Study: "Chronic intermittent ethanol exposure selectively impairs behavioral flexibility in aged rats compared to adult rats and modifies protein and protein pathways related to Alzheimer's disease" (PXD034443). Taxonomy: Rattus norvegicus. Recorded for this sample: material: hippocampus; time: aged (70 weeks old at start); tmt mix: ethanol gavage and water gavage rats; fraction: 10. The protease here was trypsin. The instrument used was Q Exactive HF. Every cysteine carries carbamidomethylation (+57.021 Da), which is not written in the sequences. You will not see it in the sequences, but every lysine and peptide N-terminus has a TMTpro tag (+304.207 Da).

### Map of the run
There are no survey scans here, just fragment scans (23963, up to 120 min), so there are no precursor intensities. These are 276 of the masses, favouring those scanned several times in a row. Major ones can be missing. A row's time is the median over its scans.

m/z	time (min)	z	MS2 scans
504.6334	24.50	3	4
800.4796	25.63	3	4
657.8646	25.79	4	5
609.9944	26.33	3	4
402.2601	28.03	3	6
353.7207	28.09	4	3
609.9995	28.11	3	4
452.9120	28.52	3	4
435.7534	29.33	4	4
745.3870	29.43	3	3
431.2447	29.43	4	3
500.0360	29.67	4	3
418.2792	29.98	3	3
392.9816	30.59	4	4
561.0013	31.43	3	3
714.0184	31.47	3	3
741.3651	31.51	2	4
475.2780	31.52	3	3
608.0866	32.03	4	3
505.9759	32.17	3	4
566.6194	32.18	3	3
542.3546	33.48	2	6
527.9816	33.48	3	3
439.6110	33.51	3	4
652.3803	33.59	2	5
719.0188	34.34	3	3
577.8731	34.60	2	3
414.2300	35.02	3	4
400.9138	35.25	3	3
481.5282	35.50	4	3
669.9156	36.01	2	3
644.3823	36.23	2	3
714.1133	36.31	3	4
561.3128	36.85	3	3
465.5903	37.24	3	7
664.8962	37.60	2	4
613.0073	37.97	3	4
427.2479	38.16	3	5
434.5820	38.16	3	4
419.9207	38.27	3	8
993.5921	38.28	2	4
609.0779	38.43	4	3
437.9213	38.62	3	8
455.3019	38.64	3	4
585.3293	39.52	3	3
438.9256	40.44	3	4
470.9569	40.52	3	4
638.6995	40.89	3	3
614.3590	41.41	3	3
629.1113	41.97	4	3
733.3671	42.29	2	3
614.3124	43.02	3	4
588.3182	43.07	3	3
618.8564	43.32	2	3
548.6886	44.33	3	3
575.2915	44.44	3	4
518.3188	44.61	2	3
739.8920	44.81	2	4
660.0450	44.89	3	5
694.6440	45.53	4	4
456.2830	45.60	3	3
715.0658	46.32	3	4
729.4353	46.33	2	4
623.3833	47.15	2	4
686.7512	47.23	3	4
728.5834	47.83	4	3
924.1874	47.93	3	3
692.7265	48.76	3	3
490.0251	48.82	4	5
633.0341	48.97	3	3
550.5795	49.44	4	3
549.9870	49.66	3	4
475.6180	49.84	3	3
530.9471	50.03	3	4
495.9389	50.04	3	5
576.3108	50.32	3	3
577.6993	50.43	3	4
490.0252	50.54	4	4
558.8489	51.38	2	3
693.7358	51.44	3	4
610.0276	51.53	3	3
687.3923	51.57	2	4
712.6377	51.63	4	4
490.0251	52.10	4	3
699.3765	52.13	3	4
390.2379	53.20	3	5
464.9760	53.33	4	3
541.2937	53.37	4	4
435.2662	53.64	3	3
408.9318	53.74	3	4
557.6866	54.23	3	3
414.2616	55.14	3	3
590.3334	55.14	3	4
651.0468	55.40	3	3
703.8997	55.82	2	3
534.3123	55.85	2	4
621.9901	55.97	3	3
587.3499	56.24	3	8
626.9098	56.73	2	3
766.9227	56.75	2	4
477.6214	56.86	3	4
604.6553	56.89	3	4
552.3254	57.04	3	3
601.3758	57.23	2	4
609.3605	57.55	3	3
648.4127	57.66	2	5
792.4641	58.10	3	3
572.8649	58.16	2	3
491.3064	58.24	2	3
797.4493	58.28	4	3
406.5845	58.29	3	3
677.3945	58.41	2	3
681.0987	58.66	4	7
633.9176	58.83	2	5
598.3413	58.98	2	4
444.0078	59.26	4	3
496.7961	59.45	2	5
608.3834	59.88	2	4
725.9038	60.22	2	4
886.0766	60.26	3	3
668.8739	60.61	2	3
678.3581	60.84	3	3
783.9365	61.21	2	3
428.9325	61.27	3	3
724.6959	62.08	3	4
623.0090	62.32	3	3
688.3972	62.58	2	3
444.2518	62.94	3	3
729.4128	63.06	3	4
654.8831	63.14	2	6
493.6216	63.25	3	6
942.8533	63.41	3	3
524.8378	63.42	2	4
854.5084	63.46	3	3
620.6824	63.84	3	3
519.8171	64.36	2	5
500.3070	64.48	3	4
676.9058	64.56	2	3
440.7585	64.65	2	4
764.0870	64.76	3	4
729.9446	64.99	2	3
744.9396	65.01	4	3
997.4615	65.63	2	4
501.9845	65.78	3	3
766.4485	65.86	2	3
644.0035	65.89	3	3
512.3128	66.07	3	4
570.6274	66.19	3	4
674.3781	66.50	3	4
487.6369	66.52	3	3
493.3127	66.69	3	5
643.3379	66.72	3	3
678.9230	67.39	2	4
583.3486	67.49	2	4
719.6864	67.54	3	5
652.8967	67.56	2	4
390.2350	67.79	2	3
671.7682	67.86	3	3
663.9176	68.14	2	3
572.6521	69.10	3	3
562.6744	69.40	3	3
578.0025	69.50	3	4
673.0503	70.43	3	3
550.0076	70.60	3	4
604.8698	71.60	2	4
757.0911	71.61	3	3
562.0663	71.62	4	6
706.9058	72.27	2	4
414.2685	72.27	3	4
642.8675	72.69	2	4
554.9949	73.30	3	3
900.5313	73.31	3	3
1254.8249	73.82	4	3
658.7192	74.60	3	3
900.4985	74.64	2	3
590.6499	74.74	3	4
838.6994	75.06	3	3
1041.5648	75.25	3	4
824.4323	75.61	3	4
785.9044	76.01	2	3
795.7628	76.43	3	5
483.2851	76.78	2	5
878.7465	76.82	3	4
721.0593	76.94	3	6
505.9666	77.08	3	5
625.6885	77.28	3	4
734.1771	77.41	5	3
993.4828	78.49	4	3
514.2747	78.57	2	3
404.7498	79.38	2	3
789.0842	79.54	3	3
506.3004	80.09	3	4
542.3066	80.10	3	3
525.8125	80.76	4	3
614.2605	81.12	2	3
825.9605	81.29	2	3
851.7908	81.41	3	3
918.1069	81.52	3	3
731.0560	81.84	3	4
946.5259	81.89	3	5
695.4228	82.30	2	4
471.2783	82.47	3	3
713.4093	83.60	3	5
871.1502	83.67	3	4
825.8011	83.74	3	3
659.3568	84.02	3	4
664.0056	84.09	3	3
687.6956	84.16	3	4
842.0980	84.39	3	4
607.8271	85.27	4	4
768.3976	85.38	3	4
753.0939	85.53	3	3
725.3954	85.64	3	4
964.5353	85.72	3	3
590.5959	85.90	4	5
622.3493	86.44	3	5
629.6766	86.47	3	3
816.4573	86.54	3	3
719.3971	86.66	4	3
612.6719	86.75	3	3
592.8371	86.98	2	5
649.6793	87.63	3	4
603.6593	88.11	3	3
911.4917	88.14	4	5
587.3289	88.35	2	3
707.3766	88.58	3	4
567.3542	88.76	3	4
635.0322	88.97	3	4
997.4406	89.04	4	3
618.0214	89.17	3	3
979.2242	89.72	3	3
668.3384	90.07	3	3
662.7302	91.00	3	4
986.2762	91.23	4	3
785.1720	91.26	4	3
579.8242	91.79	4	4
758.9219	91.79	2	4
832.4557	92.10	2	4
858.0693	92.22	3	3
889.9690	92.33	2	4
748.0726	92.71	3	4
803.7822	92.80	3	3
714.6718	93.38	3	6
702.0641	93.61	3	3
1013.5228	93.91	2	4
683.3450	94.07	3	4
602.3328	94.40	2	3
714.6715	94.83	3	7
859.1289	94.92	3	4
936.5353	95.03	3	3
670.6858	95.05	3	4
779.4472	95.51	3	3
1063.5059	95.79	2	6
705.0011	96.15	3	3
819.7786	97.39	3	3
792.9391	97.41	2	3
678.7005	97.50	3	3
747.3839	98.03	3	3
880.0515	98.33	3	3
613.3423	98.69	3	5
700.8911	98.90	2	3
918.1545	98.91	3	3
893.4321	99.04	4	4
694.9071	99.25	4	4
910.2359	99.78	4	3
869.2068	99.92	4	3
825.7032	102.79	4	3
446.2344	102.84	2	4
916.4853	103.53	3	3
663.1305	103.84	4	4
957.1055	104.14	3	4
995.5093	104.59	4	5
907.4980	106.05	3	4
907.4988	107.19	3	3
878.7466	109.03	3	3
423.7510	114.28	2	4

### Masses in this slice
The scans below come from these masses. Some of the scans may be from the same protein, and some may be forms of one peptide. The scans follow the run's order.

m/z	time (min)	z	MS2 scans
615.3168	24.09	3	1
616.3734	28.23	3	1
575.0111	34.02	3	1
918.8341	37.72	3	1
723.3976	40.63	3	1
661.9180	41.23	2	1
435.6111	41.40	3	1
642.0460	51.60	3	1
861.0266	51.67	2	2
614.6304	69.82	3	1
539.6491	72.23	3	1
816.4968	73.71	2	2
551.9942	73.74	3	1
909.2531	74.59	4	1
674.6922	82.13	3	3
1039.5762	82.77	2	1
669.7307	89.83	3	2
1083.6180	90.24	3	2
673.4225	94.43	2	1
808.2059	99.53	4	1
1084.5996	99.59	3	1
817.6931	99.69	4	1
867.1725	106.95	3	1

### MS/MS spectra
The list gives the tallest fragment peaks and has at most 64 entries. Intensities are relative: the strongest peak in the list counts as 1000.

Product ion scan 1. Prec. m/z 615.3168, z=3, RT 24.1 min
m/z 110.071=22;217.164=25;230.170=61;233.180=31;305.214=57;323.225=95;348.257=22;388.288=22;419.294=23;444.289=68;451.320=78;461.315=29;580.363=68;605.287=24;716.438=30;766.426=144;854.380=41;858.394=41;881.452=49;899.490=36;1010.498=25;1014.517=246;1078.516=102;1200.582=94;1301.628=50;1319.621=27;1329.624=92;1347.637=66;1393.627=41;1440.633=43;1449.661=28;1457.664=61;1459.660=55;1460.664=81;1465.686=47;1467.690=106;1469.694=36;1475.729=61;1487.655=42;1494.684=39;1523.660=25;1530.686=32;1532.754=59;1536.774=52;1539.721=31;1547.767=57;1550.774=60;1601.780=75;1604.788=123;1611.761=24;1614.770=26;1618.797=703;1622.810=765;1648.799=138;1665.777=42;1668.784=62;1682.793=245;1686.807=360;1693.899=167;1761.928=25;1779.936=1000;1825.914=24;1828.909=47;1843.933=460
Ranked matches:
1) RPM(+15.99)EEDGEEK - 90%
Protein: Interleukin enhancer-binding factor 3 (Ilf3, Q9JIL3)
Explained peaks:
ion	m/z
precursor	1843.93
b(6)-CH4SO	1014.52
y(4)	766.43
b(6)	1078.52
b(8)-CH4SO	1200.58
b(9)-CH4SO	1329.62
y(1)	451.32
y(2)	580.36
tag ion	305.21
y(5)	881.45
b(9)	1393.63
b(5)-CH4SO	899.49
b(1)	461.32
y(9)-CH4SO	1319.62
y(6)	1010.50

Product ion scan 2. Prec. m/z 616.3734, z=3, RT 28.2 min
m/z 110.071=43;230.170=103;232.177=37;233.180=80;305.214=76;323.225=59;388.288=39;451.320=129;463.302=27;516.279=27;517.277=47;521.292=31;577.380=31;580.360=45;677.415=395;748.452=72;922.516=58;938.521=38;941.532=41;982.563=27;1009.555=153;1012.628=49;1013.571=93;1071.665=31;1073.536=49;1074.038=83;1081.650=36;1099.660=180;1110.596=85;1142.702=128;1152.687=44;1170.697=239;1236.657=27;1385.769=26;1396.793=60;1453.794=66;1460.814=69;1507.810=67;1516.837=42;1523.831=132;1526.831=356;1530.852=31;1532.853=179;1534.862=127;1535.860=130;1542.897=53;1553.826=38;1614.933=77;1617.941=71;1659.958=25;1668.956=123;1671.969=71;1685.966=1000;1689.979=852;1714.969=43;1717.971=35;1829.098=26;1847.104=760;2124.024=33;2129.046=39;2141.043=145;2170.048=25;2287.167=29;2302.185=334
Ranked matches:
1) KTSSSAPEK - 99%
Protein: Protein bassoon (Bsn, O88778)
Explained peaks:
ion	m/z
precursor	1847.10
y(3)	677.42
b(6)	1170.70
b(5)	1099.66
y(7)	1009.56
y(1)	451.32
a(6)	1142.70
y(8)	1110.60
tag ion	305.21
y(4)	748.45
b(8)	1396.79
y(6)	922.52
b(4)	1012.63
y(2)	580.36
b(6)-H2O	1152.69
b(5)-H2O	1081.65
a(5)	1071.67
b(3)++	463.30

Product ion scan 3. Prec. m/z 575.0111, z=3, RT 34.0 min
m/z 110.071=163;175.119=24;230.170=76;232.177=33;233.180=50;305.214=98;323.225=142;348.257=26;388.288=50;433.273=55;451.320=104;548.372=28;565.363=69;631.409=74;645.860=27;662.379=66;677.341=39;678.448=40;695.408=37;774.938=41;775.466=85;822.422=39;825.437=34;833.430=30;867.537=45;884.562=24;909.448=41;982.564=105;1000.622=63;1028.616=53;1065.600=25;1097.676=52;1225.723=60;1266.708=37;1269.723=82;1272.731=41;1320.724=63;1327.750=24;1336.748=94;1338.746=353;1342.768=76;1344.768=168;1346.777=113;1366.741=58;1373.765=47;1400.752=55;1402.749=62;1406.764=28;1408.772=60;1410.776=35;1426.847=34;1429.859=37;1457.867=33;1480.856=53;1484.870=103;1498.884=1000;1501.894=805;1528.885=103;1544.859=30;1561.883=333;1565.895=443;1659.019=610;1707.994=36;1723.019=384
Ranked matches:
1) QQTLPRPM(+15.99)K - 90%
Protein: Protein bassoon (Bsn, O88778)
Explained peaks:
ion	m/z
precursor	1723.02
y(1)	451.32
tag ion	305.21
b(4)	775.47
y(3)-CH4SO	631.41
b(3)	662.38
a(6)	1000.62
b(1)	433.27
b(6)	1028.62
y(8)-H2O	1272.73
y(3)	695.41
y(5)-CH4SO	884.56

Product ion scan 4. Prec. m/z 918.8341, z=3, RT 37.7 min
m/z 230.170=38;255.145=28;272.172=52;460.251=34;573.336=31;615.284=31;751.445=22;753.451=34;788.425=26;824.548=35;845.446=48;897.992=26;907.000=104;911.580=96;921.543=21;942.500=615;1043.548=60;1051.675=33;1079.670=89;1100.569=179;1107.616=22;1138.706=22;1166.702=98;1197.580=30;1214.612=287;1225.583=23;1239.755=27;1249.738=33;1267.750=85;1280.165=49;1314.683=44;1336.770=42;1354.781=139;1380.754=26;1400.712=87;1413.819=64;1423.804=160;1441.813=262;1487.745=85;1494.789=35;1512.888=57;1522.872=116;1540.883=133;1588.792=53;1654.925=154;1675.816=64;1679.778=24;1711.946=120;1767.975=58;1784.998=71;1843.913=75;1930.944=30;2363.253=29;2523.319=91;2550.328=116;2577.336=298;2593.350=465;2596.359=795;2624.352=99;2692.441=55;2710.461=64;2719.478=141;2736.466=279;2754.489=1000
Ranked matches:
1) SKSPASTSSVNGTPGSQLSTPR - 99%
Protein: Serine/threonine-protein kinase DCLK1 (Dclk1, A0A8I5ZWQ8)
Explained peaks:
ion	m/z
precursor	2754.49
y(9)	942.50
y(12)	1214.61
b(9)	1441.81
y(11)	1100.57
b(9)-H2O	1423.80
b(11)	1654.93
b(8)	1354.78
b(10)	1540.88
b(12)	1711.95
b(10)-H2O	1522.87
b(13)++	907.00
b(6)	1166.70
b(3)	911.58
b(5)	1079.67
y(14)	1400.71
b(7)	1267.75
y(15)	1487.75
y(19)	1843.91
y(17)	1675.82
a(9)	1413.82
y(10)	1043.55
a(10)	1512.89
y(16)	1588.79
y(2)	272.17
y(8)	845.45
b(8)-H2O	1336.77
b(2)	824.55
y(4)	460.25
a(5)	1051.68
b(7)-H2O	1249.74
y(5)	573.34
y(12)-NH3	1197.58
y(20)	1930.94
y(21)	2363.25
y(2)-NH3	255.15
a(7)	1239.76
b(13)-H2O++	897.99
y(7)	788.43
a(6)	1138.71

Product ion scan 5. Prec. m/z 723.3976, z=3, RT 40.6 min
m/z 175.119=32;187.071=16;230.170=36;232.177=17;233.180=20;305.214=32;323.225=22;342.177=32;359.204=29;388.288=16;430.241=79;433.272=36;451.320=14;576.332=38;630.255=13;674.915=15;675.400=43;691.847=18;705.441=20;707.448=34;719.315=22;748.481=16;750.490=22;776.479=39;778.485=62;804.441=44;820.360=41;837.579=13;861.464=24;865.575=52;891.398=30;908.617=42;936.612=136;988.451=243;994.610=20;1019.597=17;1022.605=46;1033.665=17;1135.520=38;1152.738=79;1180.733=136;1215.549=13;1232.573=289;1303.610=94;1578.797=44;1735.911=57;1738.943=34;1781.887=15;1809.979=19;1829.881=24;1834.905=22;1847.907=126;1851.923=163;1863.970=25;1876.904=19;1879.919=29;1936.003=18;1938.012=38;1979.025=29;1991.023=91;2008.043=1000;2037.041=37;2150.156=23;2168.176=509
Ranked matches:
1) QKAPFPATCEAPSR - 99%
Protein: Protein bassoon (Bsn, O88778)
Explained peaks:
ion	m/z
precursor	2168.18
y(11)	1232.57
y(9)	988.45
b(5)	1180.73
b(3)	936.61
y(12)	1303.61
a(5)	1152.74
y(4)	430.24
y(13)	1735.91
b(2)	865.58
a(3)	908.62
y(7)	820.36
y(10)	1135.52
b(1)	433.27
b(10)	1738.94
y(3)-NH3	342.18
tag ion	305.21
y(1)	175.12
y(8)	891.40
y(3)	359.20
b(10)-NH3++	861.46
y(6)	719.32
b(11)	1809.98
b(4)	1033.67
b(7)++	674.92
y(11)-NH3	1215.55
int PATCEA	630.26
a(2)	837.58

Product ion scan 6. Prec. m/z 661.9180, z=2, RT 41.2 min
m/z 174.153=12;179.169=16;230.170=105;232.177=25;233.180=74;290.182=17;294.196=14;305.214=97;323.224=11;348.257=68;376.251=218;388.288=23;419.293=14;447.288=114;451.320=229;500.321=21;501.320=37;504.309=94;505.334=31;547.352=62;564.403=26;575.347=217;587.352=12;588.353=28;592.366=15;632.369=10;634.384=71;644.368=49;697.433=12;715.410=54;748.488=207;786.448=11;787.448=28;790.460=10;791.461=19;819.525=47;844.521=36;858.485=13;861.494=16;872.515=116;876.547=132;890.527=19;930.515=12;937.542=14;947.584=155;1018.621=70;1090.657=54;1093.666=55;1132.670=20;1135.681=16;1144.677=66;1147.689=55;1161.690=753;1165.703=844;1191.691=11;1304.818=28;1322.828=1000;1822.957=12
Ranked matches:
1) AAGASPLK - 99%
Protein: Protein bassoon (Bsn, O88778)
Explained peaks:
ion	m/z
precursor	1322.83
y(1)	451.32
b(1)	376.25
b(4)	575.35
y(4)	748.49
y(7)	947.58
y(6)	876.55
b(7)	872.52
b(2)	447.29
tag ion	305.21
b(3)	504.31
a(1)	348.26
a(4)	547.35
b(5)-H2O	644.37
y(5)	819.53
a(7)	844.52
y(2)	564.40
a(2)	419.29

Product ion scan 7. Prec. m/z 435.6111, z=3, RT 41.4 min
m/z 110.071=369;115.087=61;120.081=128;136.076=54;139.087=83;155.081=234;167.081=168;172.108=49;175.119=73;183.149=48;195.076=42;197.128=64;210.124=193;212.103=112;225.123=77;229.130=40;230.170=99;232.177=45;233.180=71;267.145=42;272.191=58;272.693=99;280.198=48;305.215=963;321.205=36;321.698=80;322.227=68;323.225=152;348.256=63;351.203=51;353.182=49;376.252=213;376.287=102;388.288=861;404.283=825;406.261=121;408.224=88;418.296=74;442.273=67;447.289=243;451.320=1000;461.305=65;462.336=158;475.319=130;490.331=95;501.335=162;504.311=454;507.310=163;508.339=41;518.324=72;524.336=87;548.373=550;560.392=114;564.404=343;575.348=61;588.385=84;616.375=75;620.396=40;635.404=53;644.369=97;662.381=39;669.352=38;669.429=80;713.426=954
Ranked matches: not identified

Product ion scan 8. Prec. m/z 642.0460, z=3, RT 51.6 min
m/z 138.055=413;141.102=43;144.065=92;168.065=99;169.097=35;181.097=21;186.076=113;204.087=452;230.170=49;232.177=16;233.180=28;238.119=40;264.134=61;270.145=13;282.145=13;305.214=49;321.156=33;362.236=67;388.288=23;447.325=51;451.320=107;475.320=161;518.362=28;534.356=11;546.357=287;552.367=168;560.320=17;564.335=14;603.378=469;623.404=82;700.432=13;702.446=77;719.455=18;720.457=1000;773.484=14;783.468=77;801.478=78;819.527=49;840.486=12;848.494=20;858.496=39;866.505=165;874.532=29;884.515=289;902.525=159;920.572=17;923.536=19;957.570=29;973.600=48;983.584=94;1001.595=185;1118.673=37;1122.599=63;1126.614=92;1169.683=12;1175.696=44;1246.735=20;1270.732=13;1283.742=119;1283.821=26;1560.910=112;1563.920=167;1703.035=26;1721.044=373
Ranked matches:
1) GLAGPTTVPATK with O-linked sugar of composition HexNAc1 (+203.079 Da) (unlocalised) - 90%
Protein: Protein bassoon (Bsn, O88778)
Explained peaks:
ion	m/z
y(4)	720.46
b(4)	603.38
oxonium HexNAc	204.09
oxonium HexNAc fragment	138.06
Y0	1721.04
b(7)-H2O	884.52
b(3)	546.36
b(8)	1001.60
y(2)	552.37
b(2)	475.32
b(7)	902.53
oxonium HexNAc-H2O	186.08
y(1)	451.32
oxonium HexNAc-2H2O	168.07
b(8)-H2O	983.58
oxonium HexNAc fragment	144.07
y(3)	623.40
b(6)	801.48
y(4)-H2O	702.45
b(6)-H2O	783.47
b(1)	362.24
a(2)	447.33
y(5)	819.53
tag ion	305.21
a(8)	973.60
y(9)	1175.70
int PA-CO	141.10
y(8)	1118.67
int PA	169.10
a(7)	874.53
a(3)	518.36
y(10)	1246.74
y(6)	920.57
a(6)	773.48
b(5)	700.43
b(11)	1270.73
int PAT	270.15
b(10)	1169.68
y(2)-H2O	534.36

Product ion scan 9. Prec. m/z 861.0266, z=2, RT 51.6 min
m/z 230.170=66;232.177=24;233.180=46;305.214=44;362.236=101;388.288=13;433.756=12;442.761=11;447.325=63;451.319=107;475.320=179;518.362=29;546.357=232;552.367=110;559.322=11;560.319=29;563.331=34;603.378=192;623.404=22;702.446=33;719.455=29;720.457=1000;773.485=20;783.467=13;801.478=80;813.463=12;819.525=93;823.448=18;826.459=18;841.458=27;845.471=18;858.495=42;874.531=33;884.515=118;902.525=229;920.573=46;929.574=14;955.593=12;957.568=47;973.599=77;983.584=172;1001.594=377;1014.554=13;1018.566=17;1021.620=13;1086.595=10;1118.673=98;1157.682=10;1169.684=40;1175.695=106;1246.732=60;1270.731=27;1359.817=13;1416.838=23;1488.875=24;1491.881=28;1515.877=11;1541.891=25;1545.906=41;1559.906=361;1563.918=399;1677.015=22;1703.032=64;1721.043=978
Ranked matches:
1) GLAGPTTVPATK - 99%
Protein: Protein bassoon (Bsn, O88778)
Explained peaks:
ion	m/z
y(4)	720.46
precursor	1721.04
b(8)	1001.59
b(3)	546.36
b(7)	902.53
b(4)	603.38
b(2)	475.32
b(8)-H2O	983.58
b(7)-H2O	884.52
y(2)	552.37
y(1)	451.32
y(9)	1175.70
b(1)	362.24
y(8)	1118.67
y(5)	819.53
b(6)	801.48
a(8)	973.60
a(2)	447.33
y(10)	1246.73
y(6)	920.57
tag ion	305.21
b(10)	1169.68
a(7)	874.53
y(4)-H2O	702.45
a(3)	518.36
b(11)	1270.73
y(3)	623.40
a(6)	773.49
y(7)	1021.62
y(11)	1359.82
b(6)-H2O	783.47
y(9)-H2O	1157.68

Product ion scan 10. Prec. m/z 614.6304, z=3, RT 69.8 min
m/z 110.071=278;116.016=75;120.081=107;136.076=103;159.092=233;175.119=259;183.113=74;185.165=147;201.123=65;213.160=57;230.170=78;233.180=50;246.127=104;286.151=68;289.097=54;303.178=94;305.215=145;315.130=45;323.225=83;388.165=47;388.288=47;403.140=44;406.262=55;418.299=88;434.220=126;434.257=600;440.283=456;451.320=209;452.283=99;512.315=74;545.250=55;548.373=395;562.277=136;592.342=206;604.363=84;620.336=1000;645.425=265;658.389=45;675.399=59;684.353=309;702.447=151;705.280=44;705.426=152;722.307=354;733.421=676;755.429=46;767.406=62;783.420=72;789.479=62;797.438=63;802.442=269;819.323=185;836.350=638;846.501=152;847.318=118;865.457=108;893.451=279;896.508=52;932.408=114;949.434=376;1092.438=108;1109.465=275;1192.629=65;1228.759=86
Ranked matches:
1) EWLCLNCQMQR - 99%
Protein: Protein bassoon (Bsn, O88778) (or a close relative)
Explained peaks:
ion	m/z
b(2)	620.34
b(3)	733.42
y(6)	836.35
b(1)	434.26
y(7)	949.43
y(5)	722.31
b(4)	893.45
y(8)	1109.47
y(1)	175.12
W immonium	159.09
a(2)	592.34
y(6)-NH3	819.32
a(3)	705.43
tag ion	305.22
y(4)	562.28
y(3)	434.22
y(7)-NH3	932.41
a(4)	865.46
y(8)-NH3	1092.44
y(2)	303.18
y(2)-NH3	286.15
y(4)-NH3	545.25
a(1)	406.26
int CQ	289.10
int CLN	388.17
y(5)-NH3	705.28
int NCQ	403.14

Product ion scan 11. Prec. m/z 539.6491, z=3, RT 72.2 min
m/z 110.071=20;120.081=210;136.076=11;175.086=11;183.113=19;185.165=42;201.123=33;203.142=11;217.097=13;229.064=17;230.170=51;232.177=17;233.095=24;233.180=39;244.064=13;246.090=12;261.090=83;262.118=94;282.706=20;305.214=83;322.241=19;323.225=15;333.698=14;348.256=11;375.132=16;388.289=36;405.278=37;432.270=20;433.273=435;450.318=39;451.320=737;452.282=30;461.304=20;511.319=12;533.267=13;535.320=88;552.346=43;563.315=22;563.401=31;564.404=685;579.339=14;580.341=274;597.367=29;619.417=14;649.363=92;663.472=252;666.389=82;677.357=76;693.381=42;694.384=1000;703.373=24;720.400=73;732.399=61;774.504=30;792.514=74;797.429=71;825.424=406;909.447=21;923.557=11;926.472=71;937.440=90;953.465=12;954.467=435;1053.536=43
Ranked matches:
1) QFNMEVLK - 99%
Protein: FRY microtubule binding protein (Fry, A0A096MKB4)
Explained peaks:
ion	m/z
b(3)	694.38
y(1)	451.32
y(2)	564.40
b(1)	433.27
b(5)	954.47
b(4)	825.42
b(2)	580.34
y(3)	663.47
F immonium	120.08
int FN	262.12
b(5)-NH3	937.44
int ME	261.09
tag ion	305.21
a(3)	666.39
b(3)-NH3	677.36
y(4)	792.51
a(4)	797.43
a(5)	926.47
b(6)	1053.54
a(2)	552.35
a(1)	405.28
y(4)-H2O	774.50
int ME-CO	233.10
b(2)-NH3	563.32
y(2)++	282.71
int NME	375.13
int NM	246.09
y(5)	923.56

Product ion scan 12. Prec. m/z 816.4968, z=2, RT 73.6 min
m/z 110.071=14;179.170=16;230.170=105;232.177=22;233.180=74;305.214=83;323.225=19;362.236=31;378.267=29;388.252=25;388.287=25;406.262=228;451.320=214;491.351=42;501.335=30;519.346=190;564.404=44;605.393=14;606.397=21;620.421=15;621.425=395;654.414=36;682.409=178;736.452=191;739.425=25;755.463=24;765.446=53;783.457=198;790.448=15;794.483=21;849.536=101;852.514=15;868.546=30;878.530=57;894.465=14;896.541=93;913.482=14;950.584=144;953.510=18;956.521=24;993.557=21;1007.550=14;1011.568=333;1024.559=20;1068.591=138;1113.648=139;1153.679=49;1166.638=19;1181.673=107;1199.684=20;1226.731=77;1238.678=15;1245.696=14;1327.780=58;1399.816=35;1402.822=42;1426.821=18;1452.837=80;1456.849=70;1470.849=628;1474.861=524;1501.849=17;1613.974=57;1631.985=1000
Ranked matches:
1) TIYTIDGLK - 99%
Protein: Serine/threonine-protein kinase DCLK1 (Dclk1, A0A8I5ZWQ8)
Explained peaks:
ion	m/z
precursor	1631.99
y(3)	621.43
b(6)	1011.57
b(1)	406.26
y(1)	451.32
b(4)	783.46
y(4)	736.45
b(2)	519.35
b(3)	682.41
y(6)	950.58
y(7)	1113.65
b(7)	1068.59
b(8)	1181.67
y(5)	849.54
b(5)	896.54
tag ion	305.21
y(8)	1226.73
b(5)-H2O	878.53
b(4)-H2O	765.45
a(8)	1153.68
y(2)	564.40
a(2)	491.35
a(3)	654.41
b(2)-H2O	501.34
a(5)	868.55
a(1)	378.27
a(4)	755.46
b(6)-H2O	993.56

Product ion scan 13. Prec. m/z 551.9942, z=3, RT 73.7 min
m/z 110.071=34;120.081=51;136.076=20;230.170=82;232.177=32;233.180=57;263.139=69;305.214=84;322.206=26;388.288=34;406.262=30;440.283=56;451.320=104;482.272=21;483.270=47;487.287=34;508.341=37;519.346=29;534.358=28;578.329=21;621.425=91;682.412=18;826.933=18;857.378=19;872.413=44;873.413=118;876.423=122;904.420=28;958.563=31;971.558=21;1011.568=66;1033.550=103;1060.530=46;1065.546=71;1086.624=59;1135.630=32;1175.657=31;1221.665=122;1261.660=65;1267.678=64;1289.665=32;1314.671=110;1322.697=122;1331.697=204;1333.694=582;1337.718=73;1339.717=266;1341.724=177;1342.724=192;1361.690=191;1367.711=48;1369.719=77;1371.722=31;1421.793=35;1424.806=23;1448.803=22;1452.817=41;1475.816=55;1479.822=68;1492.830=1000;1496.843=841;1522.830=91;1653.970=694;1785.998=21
Ranked matches:
1) TIYTIDGLK with a sodium ion in place of a proton (+21.982 Da); the site is not settled - 35%
Protein: Serine/threonine-protein kinase DCLK1 (Dclk1, A0A8I5ZWQ8), if the peptide is right
Explained peaks:
ion	m/z
precursor	1653.97
y(1)	451.32
b(6)	1033.55
y(3)	621.43
tag ion	305.21
y(7)	1135.63
b(1)	406.26
b(2)	519.35
Y immonium	136.08
b(3)	682.41

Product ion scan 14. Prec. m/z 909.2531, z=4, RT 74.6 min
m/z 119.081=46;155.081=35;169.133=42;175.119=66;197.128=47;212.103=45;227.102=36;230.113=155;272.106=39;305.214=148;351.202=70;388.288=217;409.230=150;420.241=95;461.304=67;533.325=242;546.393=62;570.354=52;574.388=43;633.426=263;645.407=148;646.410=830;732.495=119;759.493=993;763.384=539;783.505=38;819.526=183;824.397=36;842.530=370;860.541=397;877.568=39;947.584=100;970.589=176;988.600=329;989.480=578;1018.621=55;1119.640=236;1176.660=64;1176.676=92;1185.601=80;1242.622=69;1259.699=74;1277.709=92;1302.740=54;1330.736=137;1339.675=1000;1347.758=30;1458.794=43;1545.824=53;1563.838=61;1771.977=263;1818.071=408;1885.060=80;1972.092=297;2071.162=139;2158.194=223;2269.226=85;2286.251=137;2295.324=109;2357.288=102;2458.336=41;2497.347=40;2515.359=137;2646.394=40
Ranked matches:
1) DILITQMGTAQSVSLKPGPVPEPGAEPHR - 99%
Protein: Protein bassoon (Bsn, O88778)
Explained peaks:
ion	m/z
y(13)	1339.68
b(4)	759.49
b(3)	646.41
y(9)	989.48
y(7)	763.38
b(5)	860.54
b(5)-H2O	842.53
b(6)	988.60
y(16)	1972.09
int SLK	633.43
y(14)	1771.98
b(2)	533.33
b(7)	1119.64
y(18)	2158.19
b(6)-H2O	970.59
int TQ	230.11
y(3)	409.23
tag ion	305.21
y(17)	2071.16
b(10)-H2O	1330.74
y(22)	2515.36
y(19)	2286.25
int VSLK	732.50
b(16)	2295.32
y(20)	2357.29
b(1)	420.24
b(9)	1277.71
y(19)-NH3	2269.23
y(15)	1885.06
y(11)	1185.60
b(9)-H2O	1259.70
int PGPV	351.20
y(12)	1242.62
y(1)	175.12
b(8)	1176.66
int LK	546.39
b(12)	1563.84
b(12)-H2O	1545.82
int PV	197.13
int TQ-H2O	212.10
b(11)-H2O	1458.79
int PV-CO	169.13
y(21)	2458.34
y(23)	2646.39
y(22)-H2O	2497.35
int PE	227.10
int PG	155.08

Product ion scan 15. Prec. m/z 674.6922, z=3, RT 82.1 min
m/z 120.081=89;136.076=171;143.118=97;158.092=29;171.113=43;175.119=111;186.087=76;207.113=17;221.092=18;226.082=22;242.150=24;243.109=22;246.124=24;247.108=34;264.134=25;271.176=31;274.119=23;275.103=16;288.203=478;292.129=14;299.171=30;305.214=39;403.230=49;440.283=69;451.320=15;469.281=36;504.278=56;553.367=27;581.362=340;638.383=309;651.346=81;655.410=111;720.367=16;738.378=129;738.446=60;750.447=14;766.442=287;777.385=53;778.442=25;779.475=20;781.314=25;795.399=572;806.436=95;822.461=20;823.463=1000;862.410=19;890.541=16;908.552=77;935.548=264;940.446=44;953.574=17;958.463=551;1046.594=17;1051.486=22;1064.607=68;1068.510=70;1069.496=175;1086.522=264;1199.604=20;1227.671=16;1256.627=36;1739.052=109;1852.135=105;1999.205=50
Ranked matches:
1) YLGQGLQYGSFTDLR - 99%
Protein: Protein bassoon (Bsn, O88778)
Explained peaks:
ion	m/z
b(5)	823.46
y(7)	795.40
y(8)	958.46
y(2)	288.20
b(2)	581.36
b(3)	638.38
b(4)	766.44
y(9)	1086.52
y(9)-NH3	1069.50
Y immonium	136.08
y(6)	738.38
y(1)	175.12
int LG-CO	143.12
b(5)-NH3	806.44
F immonium	120.08
y(5)	651.35
int GQ	186.09
y(9)-H2O	1068.51
a(1)	440.28
b(7)	1064.61
a(4)	738.45
y(4)	504.28
y(7)-H2O	777.39
y(3)	403.23
y(8)-H2O	940.45
int LG	171.11
tag ion	305.21
y(11)	1256.63
y(2)-NH3	271.18
int LGQ	299.17
y(1)-NH3	158.09
a(2)	553.37
int QY-CO	264.13
int LQ	242.15
int GQG	243.11
y(10)	1199.60
int YG	221.09
b(7)-H2O	1046.59
y(6)-H2O	720.37
b(8)	1227.67
int QY	292.13

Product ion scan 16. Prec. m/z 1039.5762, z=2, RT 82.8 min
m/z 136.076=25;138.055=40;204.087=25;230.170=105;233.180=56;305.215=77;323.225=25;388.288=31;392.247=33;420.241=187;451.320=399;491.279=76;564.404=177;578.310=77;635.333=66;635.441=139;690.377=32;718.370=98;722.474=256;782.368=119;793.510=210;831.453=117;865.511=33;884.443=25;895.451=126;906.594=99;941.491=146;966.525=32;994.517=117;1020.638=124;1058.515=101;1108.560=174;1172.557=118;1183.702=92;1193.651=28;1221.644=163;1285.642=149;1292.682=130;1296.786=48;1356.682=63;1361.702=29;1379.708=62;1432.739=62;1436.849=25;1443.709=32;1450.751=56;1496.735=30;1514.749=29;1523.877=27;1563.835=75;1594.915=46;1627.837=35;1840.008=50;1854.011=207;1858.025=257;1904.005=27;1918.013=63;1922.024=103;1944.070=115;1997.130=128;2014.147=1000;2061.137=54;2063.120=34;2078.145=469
Ranked matches:
1) DASGM(+15.99)LYNLASAIK - 99%
Protein: Serine/threonine-protein kinase DCLK1 (Dclk1, A0A8I5ZWQ8)
Explained peaks:
ion	m/z
precursor	2078.15
y(1)	451.32
y(4)	722.47
y(5)	793.51
b(1)	420.24
y(2)	564.40
b(8)-CH4SO	1108.56
b(9)-CH4SO	1221.64
b(9)	1285.64
y(3)	635.44
b(10)-CH4SO	1292.68
b(6)	895.45
y(7)	1020.64
b(5)	782.37
b(8)	1172.56
b(6)-CH4SO	831.45
b(7)-CH4SO	994.52
b(7)	1058.52
y(6)	906.59
b(5)-CH4SO	718.37
y(8)	1183.70
tag ion	305.22
b(3)	578.31
b(2)	491.28
b(13)-CH4SO	1563.84
b(4)	635.33
b(10)	1356.68
b(11)-CH4SO	1379.71
b(12)-CH4SO	1450.75
y(9)	1296.79
y(13)-CH4SO	1594.92
b(13)	1627.84
a(1)	392.25
b(11)	1443.71
b(12)-H2O	1496.74
b(12)	1514.75
y(12)-CH4SO	1523.88
y(11)-CH4SO	1436.85
Y immonium	136.08

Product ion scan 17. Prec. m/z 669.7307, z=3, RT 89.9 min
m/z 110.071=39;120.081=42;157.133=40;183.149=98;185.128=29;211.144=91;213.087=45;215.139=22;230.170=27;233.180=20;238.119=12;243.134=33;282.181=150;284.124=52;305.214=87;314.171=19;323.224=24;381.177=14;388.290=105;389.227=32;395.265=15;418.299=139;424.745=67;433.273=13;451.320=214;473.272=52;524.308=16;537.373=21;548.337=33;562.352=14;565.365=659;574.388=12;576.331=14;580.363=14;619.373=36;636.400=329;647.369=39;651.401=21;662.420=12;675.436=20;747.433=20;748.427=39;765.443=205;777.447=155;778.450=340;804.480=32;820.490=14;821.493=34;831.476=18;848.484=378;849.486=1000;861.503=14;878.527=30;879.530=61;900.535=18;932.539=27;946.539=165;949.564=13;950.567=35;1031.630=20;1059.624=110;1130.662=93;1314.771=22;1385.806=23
Ranked matches:
1) LFPDAPLALEANK - 99%
Protein: Interleukin enhancer-binding factor 3 (Ilf3, Q9JIL3)
Explained peaks:
ion	m/z
b(2)	565.37
b(5)	848.48
y(3)	636.40
y(1)	451.32
y(4)	765.44
b(4)	777.45
int APL	282.18
b(1)	418.30
int PL-CO	183.15
int PL	211.14
tag ion	305.21
int PDA	284.12
int PD	213.09
F immonium	120.08
int LA-CO	157.13
y(3)-NH3	619.37
int LE	243.13
y(2)-NH3	548.34
y(5)	878.53
int LA	185.13
y(6)-NH3	932.54
int LE-CO	215.14
a(2)	537.37
y(4)-H2O	747.43
int ALE	314.17
int PLALE	524.31
int PLAL	395.27
a(5)	820.49
int PDAP	381.18
y(5)-NH3	861.50
y(6)	949.56
b(3)	662.42

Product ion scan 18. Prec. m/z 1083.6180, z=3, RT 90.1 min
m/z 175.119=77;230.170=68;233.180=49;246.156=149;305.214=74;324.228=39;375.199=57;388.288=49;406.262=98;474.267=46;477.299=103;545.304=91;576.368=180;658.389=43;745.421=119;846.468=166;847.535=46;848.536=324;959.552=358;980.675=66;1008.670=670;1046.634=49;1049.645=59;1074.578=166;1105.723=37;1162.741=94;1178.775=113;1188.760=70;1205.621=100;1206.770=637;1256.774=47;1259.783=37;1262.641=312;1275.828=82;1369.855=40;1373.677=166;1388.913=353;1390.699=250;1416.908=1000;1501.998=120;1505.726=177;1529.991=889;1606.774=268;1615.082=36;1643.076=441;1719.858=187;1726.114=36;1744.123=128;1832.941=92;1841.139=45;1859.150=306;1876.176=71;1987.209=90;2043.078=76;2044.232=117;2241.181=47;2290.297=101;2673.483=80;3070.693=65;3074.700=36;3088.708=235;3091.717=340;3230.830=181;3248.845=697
Ranked matches:
1) TAVKPTPIILTDQGMDLTSLAVEAR - 99%
Protein: Protein bassoon (Bsn, O88778)
Explained peaks:
ion	m/z
b(8)	1416.91
b(9)	1529.99
precursor	3248.85
b(4)	1008.67
b(6)	1206.77
b(10)	1643.08
y(9)	959.55
a(8)	1388.91
y(12)	1262.64
b(12)	1859.15
y(15)	1606.77
y(13)	1390.70
y(16)	1719.86
b(3)	576.37
y(14)	1505.73
y(8)	846.47
y(13)-NH3	1373.68
y(10)	1074.58
y(2)	246.16
b(11)	1744.12
a(9)	1502.00
y(7)	745.42
b(14)	2044.23
a(6)	1178.78
b(2)	477.30
b(16)	2290.30
y(11)	1205.62
b(1)	406.26
y(17)	1832.94
y(5)	545.30
b(13)	1987.21
y(22)	2673.48
y(1)	175.12
y(19)	2043.08
tag ion	305.21
b(6)-H2O	1188.76
a(4)	980.68
y(3)	375.20
y(21)	2241.18
y(4)	474.27
b(12)-H2O	1841.14
y(6)	658.39
int PII	324.23
b(5)	1105.72
b(11)-H2O	1726.11
a(10)	1615.08

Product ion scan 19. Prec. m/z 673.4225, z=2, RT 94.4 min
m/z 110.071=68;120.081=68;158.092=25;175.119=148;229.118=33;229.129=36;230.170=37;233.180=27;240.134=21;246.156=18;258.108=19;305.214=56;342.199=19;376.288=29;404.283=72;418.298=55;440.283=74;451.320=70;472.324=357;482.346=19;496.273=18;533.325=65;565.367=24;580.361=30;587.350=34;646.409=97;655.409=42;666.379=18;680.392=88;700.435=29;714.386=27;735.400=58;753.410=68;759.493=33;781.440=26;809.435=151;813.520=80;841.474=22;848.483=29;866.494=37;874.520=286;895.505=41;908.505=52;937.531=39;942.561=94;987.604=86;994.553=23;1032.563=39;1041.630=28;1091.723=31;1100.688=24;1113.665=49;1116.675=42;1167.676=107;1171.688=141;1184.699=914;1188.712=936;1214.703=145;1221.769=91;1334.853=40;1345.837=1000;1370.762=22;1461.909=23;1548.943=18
Ranked matches:
1) VELIDLLAR - 99%
Protein: FRY microtubule binding protein (Fry, A0A096MKB4)
Explained peaks:
ion	m/z
precursor	1345.84
y(4)	472.32
b(5)	874.52
y(1)	175.12
b(3)	646.41
y(8)	942.56
b(6)	987.60
y(7)	813.52
b(1)	404.28
b(2)	533.33
tag ion	305.21
y(2)-NH3	229.13
y(5)	587.35
b(4)	759.49
y(6)	700.44
a(1)	376.29
y(1)-NH3	158.09
b(7)	1100.69
y(2)	246.16

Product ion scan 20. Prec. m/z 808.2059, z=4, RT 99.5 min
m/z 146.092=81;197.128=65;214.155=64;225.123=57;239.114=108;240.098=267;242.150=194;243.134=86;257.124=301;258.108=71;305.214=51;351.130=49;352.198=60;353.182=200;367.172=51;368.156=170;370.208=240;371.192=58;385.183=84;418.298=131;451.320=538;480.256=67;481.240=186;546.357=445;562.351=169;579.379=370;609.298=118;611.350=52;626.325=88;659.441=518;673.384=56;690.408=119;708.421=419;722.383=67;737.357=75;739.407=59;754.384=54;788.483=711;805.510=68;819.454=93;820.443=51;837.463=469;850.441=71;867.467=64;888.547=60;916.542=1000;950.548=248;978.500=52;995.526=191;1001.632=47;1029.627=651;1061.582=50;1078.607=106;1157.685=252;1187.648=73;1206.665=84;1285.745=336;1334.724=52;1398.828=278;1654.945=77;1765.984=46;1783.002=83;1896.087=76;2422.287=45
Ranked matches:
1) LQLEQIQQLQQQLQQQLEEQK - 99%
Protein: Protein bassoon (Bsn, O88778)
Explained peaks:
ion	m/z
b(5)	916.54
b(4)	788.48
b(6)	1029.63
y(1)	451.32
b(3)	659.44
y(4)	837.46
b(2)	546.36
y(3)	708.42
y(2)	579.38
b(8)	1285.75
int QQ	257.12
b(9)	1398.83
int EQ-H2O	240.10
b(7)	1157.69
y(5)	950.55
int QIQ	370.21
int QLE-H2O	353.18
int QL	242.15
y(2)-NH3	562.35
b(1)	418.30
y(3)-H2O	690.41
y(6)	1078.61
y(4)-H2O	819.45
int LE	243.13
y(7)	1206.67
int QQQ	385.18
b(12)	1783.00
b(11)	1654.95
b(13)	1896.09
int EQ	258.11
int QL-CO	214.16
a(5)	888.55
int QLE	371.19
int LE-H2O	225.12
y(8)	1334.72
tag ion	305.21
y(4)-NH3	820.44
y(6)-NH3	1061.58
a(6)	1001.63
b(12)-NH3	1765.98

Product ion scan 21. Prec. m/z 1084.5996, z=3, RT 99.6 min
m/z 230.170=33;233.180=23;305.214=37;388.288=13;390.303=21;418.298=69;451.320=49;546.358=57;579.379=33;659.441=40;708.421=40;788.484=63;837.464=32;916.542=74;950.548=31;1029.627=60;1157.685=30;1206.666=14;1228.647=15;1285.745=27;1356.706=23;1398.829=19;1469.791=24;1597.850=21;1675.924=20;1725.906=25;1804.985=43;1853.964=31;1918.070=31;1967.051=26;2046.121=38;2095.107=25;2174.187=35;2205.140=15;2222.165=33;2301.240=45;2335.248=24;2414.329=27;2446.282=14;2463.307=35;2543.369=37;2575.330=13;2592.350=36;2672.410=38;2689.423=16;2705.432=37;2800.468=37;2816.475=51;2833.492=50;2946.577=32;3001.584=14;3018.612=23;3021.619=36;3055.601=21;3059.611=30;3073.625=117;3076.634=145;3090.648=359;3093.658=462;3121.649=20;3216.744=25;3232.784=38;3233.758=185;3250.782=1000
Ranked matches: unassigned

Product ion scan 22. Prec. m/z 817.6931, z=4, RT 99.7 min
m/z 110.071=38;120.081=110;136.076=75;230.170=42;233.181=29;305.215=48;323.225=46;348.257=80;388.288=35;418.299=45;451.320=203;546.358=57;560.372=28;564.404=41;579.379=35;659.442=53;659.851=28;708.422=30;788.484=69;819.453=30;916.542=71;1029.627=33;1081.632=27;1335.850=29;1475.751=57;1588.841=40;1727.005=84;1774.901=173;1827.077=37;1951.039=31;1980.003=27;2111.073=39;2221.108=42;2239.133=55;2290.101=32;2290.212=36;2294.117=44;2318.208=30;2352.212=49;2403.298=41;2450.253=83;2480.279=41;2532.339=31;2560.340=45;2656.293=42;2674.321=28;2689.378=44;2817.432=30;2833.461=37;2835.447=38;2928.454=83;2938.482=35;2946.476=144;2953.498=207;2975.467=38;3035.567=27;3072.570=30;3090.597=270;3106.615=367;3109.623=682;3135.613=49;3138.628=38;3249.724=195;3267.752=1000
Against scan 20, this peptide measures about 37.95 Da heavier. Shared peaks include that scan's b(2), b(3), b(4), b(5), b(6), y(1), y(2) and y(3).
Ranked matches:
1) LQLEQIQQLQQQLQQQLEEQK, carrying a calcium ion in place of two protons (+37.947 Da) at an undetermined site - 90%
Protein: Protein bassoon (Bsn, O88778)
Explained peaks:
ion	m/z
precursor	3267.75
y(1)	451.32
b(5)	916.54
b(4)	788.48
b(2)	546.36
y(15)	2239.13
b(3)	659.44
y(16)	2352.21
tag ion	305.22
b(18)	2560.34
b(1)	418.30
b(19)	2689.38
y(15)-H2O	2221.11
y(17)	2480.28
y(14)	2111.07
y(2)	579.38
b(6)	1029.63
a(18)	2532.34
b(20)	2817.43
y(3)	708.42

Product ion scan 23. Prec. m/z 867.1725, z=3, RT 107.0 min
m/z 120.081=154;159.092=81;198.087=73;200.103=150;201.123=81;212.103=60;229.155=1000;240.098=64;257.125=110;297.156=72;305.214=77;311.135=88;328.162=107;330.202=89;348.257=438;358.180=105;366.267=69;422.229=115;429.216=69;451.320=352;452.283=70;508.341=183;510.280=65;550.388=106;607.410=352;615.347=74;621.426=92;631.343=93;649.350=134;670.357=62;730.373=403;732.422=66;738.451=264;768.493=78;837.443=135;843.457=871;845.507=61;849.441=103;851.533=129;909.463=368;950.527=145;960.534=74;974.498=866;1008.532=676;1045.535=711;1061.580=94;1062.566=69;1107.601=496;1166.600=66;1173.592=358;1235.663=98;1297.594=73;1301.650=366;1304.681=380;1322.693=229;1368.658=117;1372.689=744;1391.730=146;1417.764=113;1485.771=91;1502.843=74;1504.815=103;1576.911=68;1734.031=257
Ranked matches:
1) EQSPYVVQSIISLIMGVK - 99%
Protein: FRY microtubule binding protein (Fry, A0A096MKB4)
Explained peaks:
ion	m/z
b(6)	1008.53
b(7)	1107.60
b(9)-H2O	1304.68
b(5)	909.46
y(3)	607.41
y(1)	451.32
y(4)	738.45
b(9)	1322.69
b(3)	649.35
y(5)	851.53
b(10)-H2O	1417.76
y(2)	550.39
b(8)	1235.66
b(3)-H2O	631.34
tag ion	305.21

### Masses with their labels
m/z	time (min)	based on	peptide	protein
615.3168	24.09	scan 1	RPM(+15.99)EEDGEEK	Ilf3
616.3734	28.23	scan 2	KTSSSAPEK	Bsn
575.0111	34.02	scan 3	QQTLPRPM(+15.99)K	Bsn
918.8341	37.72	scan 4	SKSPASTSSVNGTPGSQLSTPR	Dclk1
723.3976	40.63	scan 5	QKAPFPATCEAPSR	Bsn
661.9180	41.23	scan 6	AAGASPLK	Bsn
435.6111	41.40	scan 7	unassigned	-
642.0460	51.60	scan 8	GLAGPTTVPATK plus O-linked sugar of composition HexNAc1 (+203.079 Da), site not determined	Bsn
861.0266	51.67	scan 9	GLAGPTTVPATK	Bsn
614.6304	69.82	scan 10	EWLCLNCQMQR	Bsn (or a close relative)
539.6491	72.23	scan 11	QFNMEVLK	Fry
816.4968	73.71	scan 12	TIYTIDGLK	Dclk1
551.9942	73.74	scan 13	TIYTIDGLK with a sodium ion in place of a proton (+21.982 Da) (unlocalised) (only a guess)	Dclk1, if the peptide is right
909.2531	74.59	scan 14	DILITQMGTAQSVSLKPGPVPEPGAEPHR	Bsn
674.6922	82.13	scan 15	YLGQGLQYGSFTDLR	Bsn
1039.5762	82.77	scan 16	DASGM(+15.99)LYNLASAIK	Dclk1
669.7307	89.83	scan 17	LFPDAPLALEANK	Ilf3
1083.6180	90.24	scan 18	TAVKPTPIILTDQGMDLTSLAVEAR	Bsn
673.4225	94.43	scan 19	VELIDLLAR	Fry
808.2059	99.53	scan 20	LQLEQIQQLQQQLQQQLEEQK	Bsn
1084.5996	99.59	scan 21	unassigned	-
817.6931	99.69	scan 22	LQLEQIQQLQQQLQQQLEEQK + a calcium ion in place of two protons (+37.947 Da) (site open)	Bsn
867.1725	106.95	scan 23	EQSPYVVQSIISLIMGVK	Fry

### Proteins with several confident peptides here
- Scans 1 and 17: 2 peptides of Interleukin enhancer-binding factor 3 (Ilf3, Q9JIL3). These scans cover residues 372-381 and 588-600 of its 897 residues.
- Scans 2, 3, 5, 6, 8, 9, 10, 14, 15, 18, 20 and 22: 10 peptides of Protein bassoon (Bsn, O88778). These scans cover residues 211-221, 544-551, 597-605, 1661-1685, 1808-1836, 2025-2039, 2444-2464, 2467-2480, 2830-2838 and 2920-2931 of its 3938 residues. 1 of the peptides could also come from a close relative.
- Scans 4, 12 and 16: 3 peptides of Serine/threonine-protein kinase DCLK1 (Dclk1, A0A8I5ZWQ8). These scans cover residues 107-115, 305-326 and 503-516 of its 756 residues. Scan 13 may belong here too.
- Scans 11, 19 and 23: 3 peptides of FRY microtubule binding protein (Fry, A0A096MKB4). These scans cover residues 303-320, 668-676 and 2306-2313 of its 3056 residues.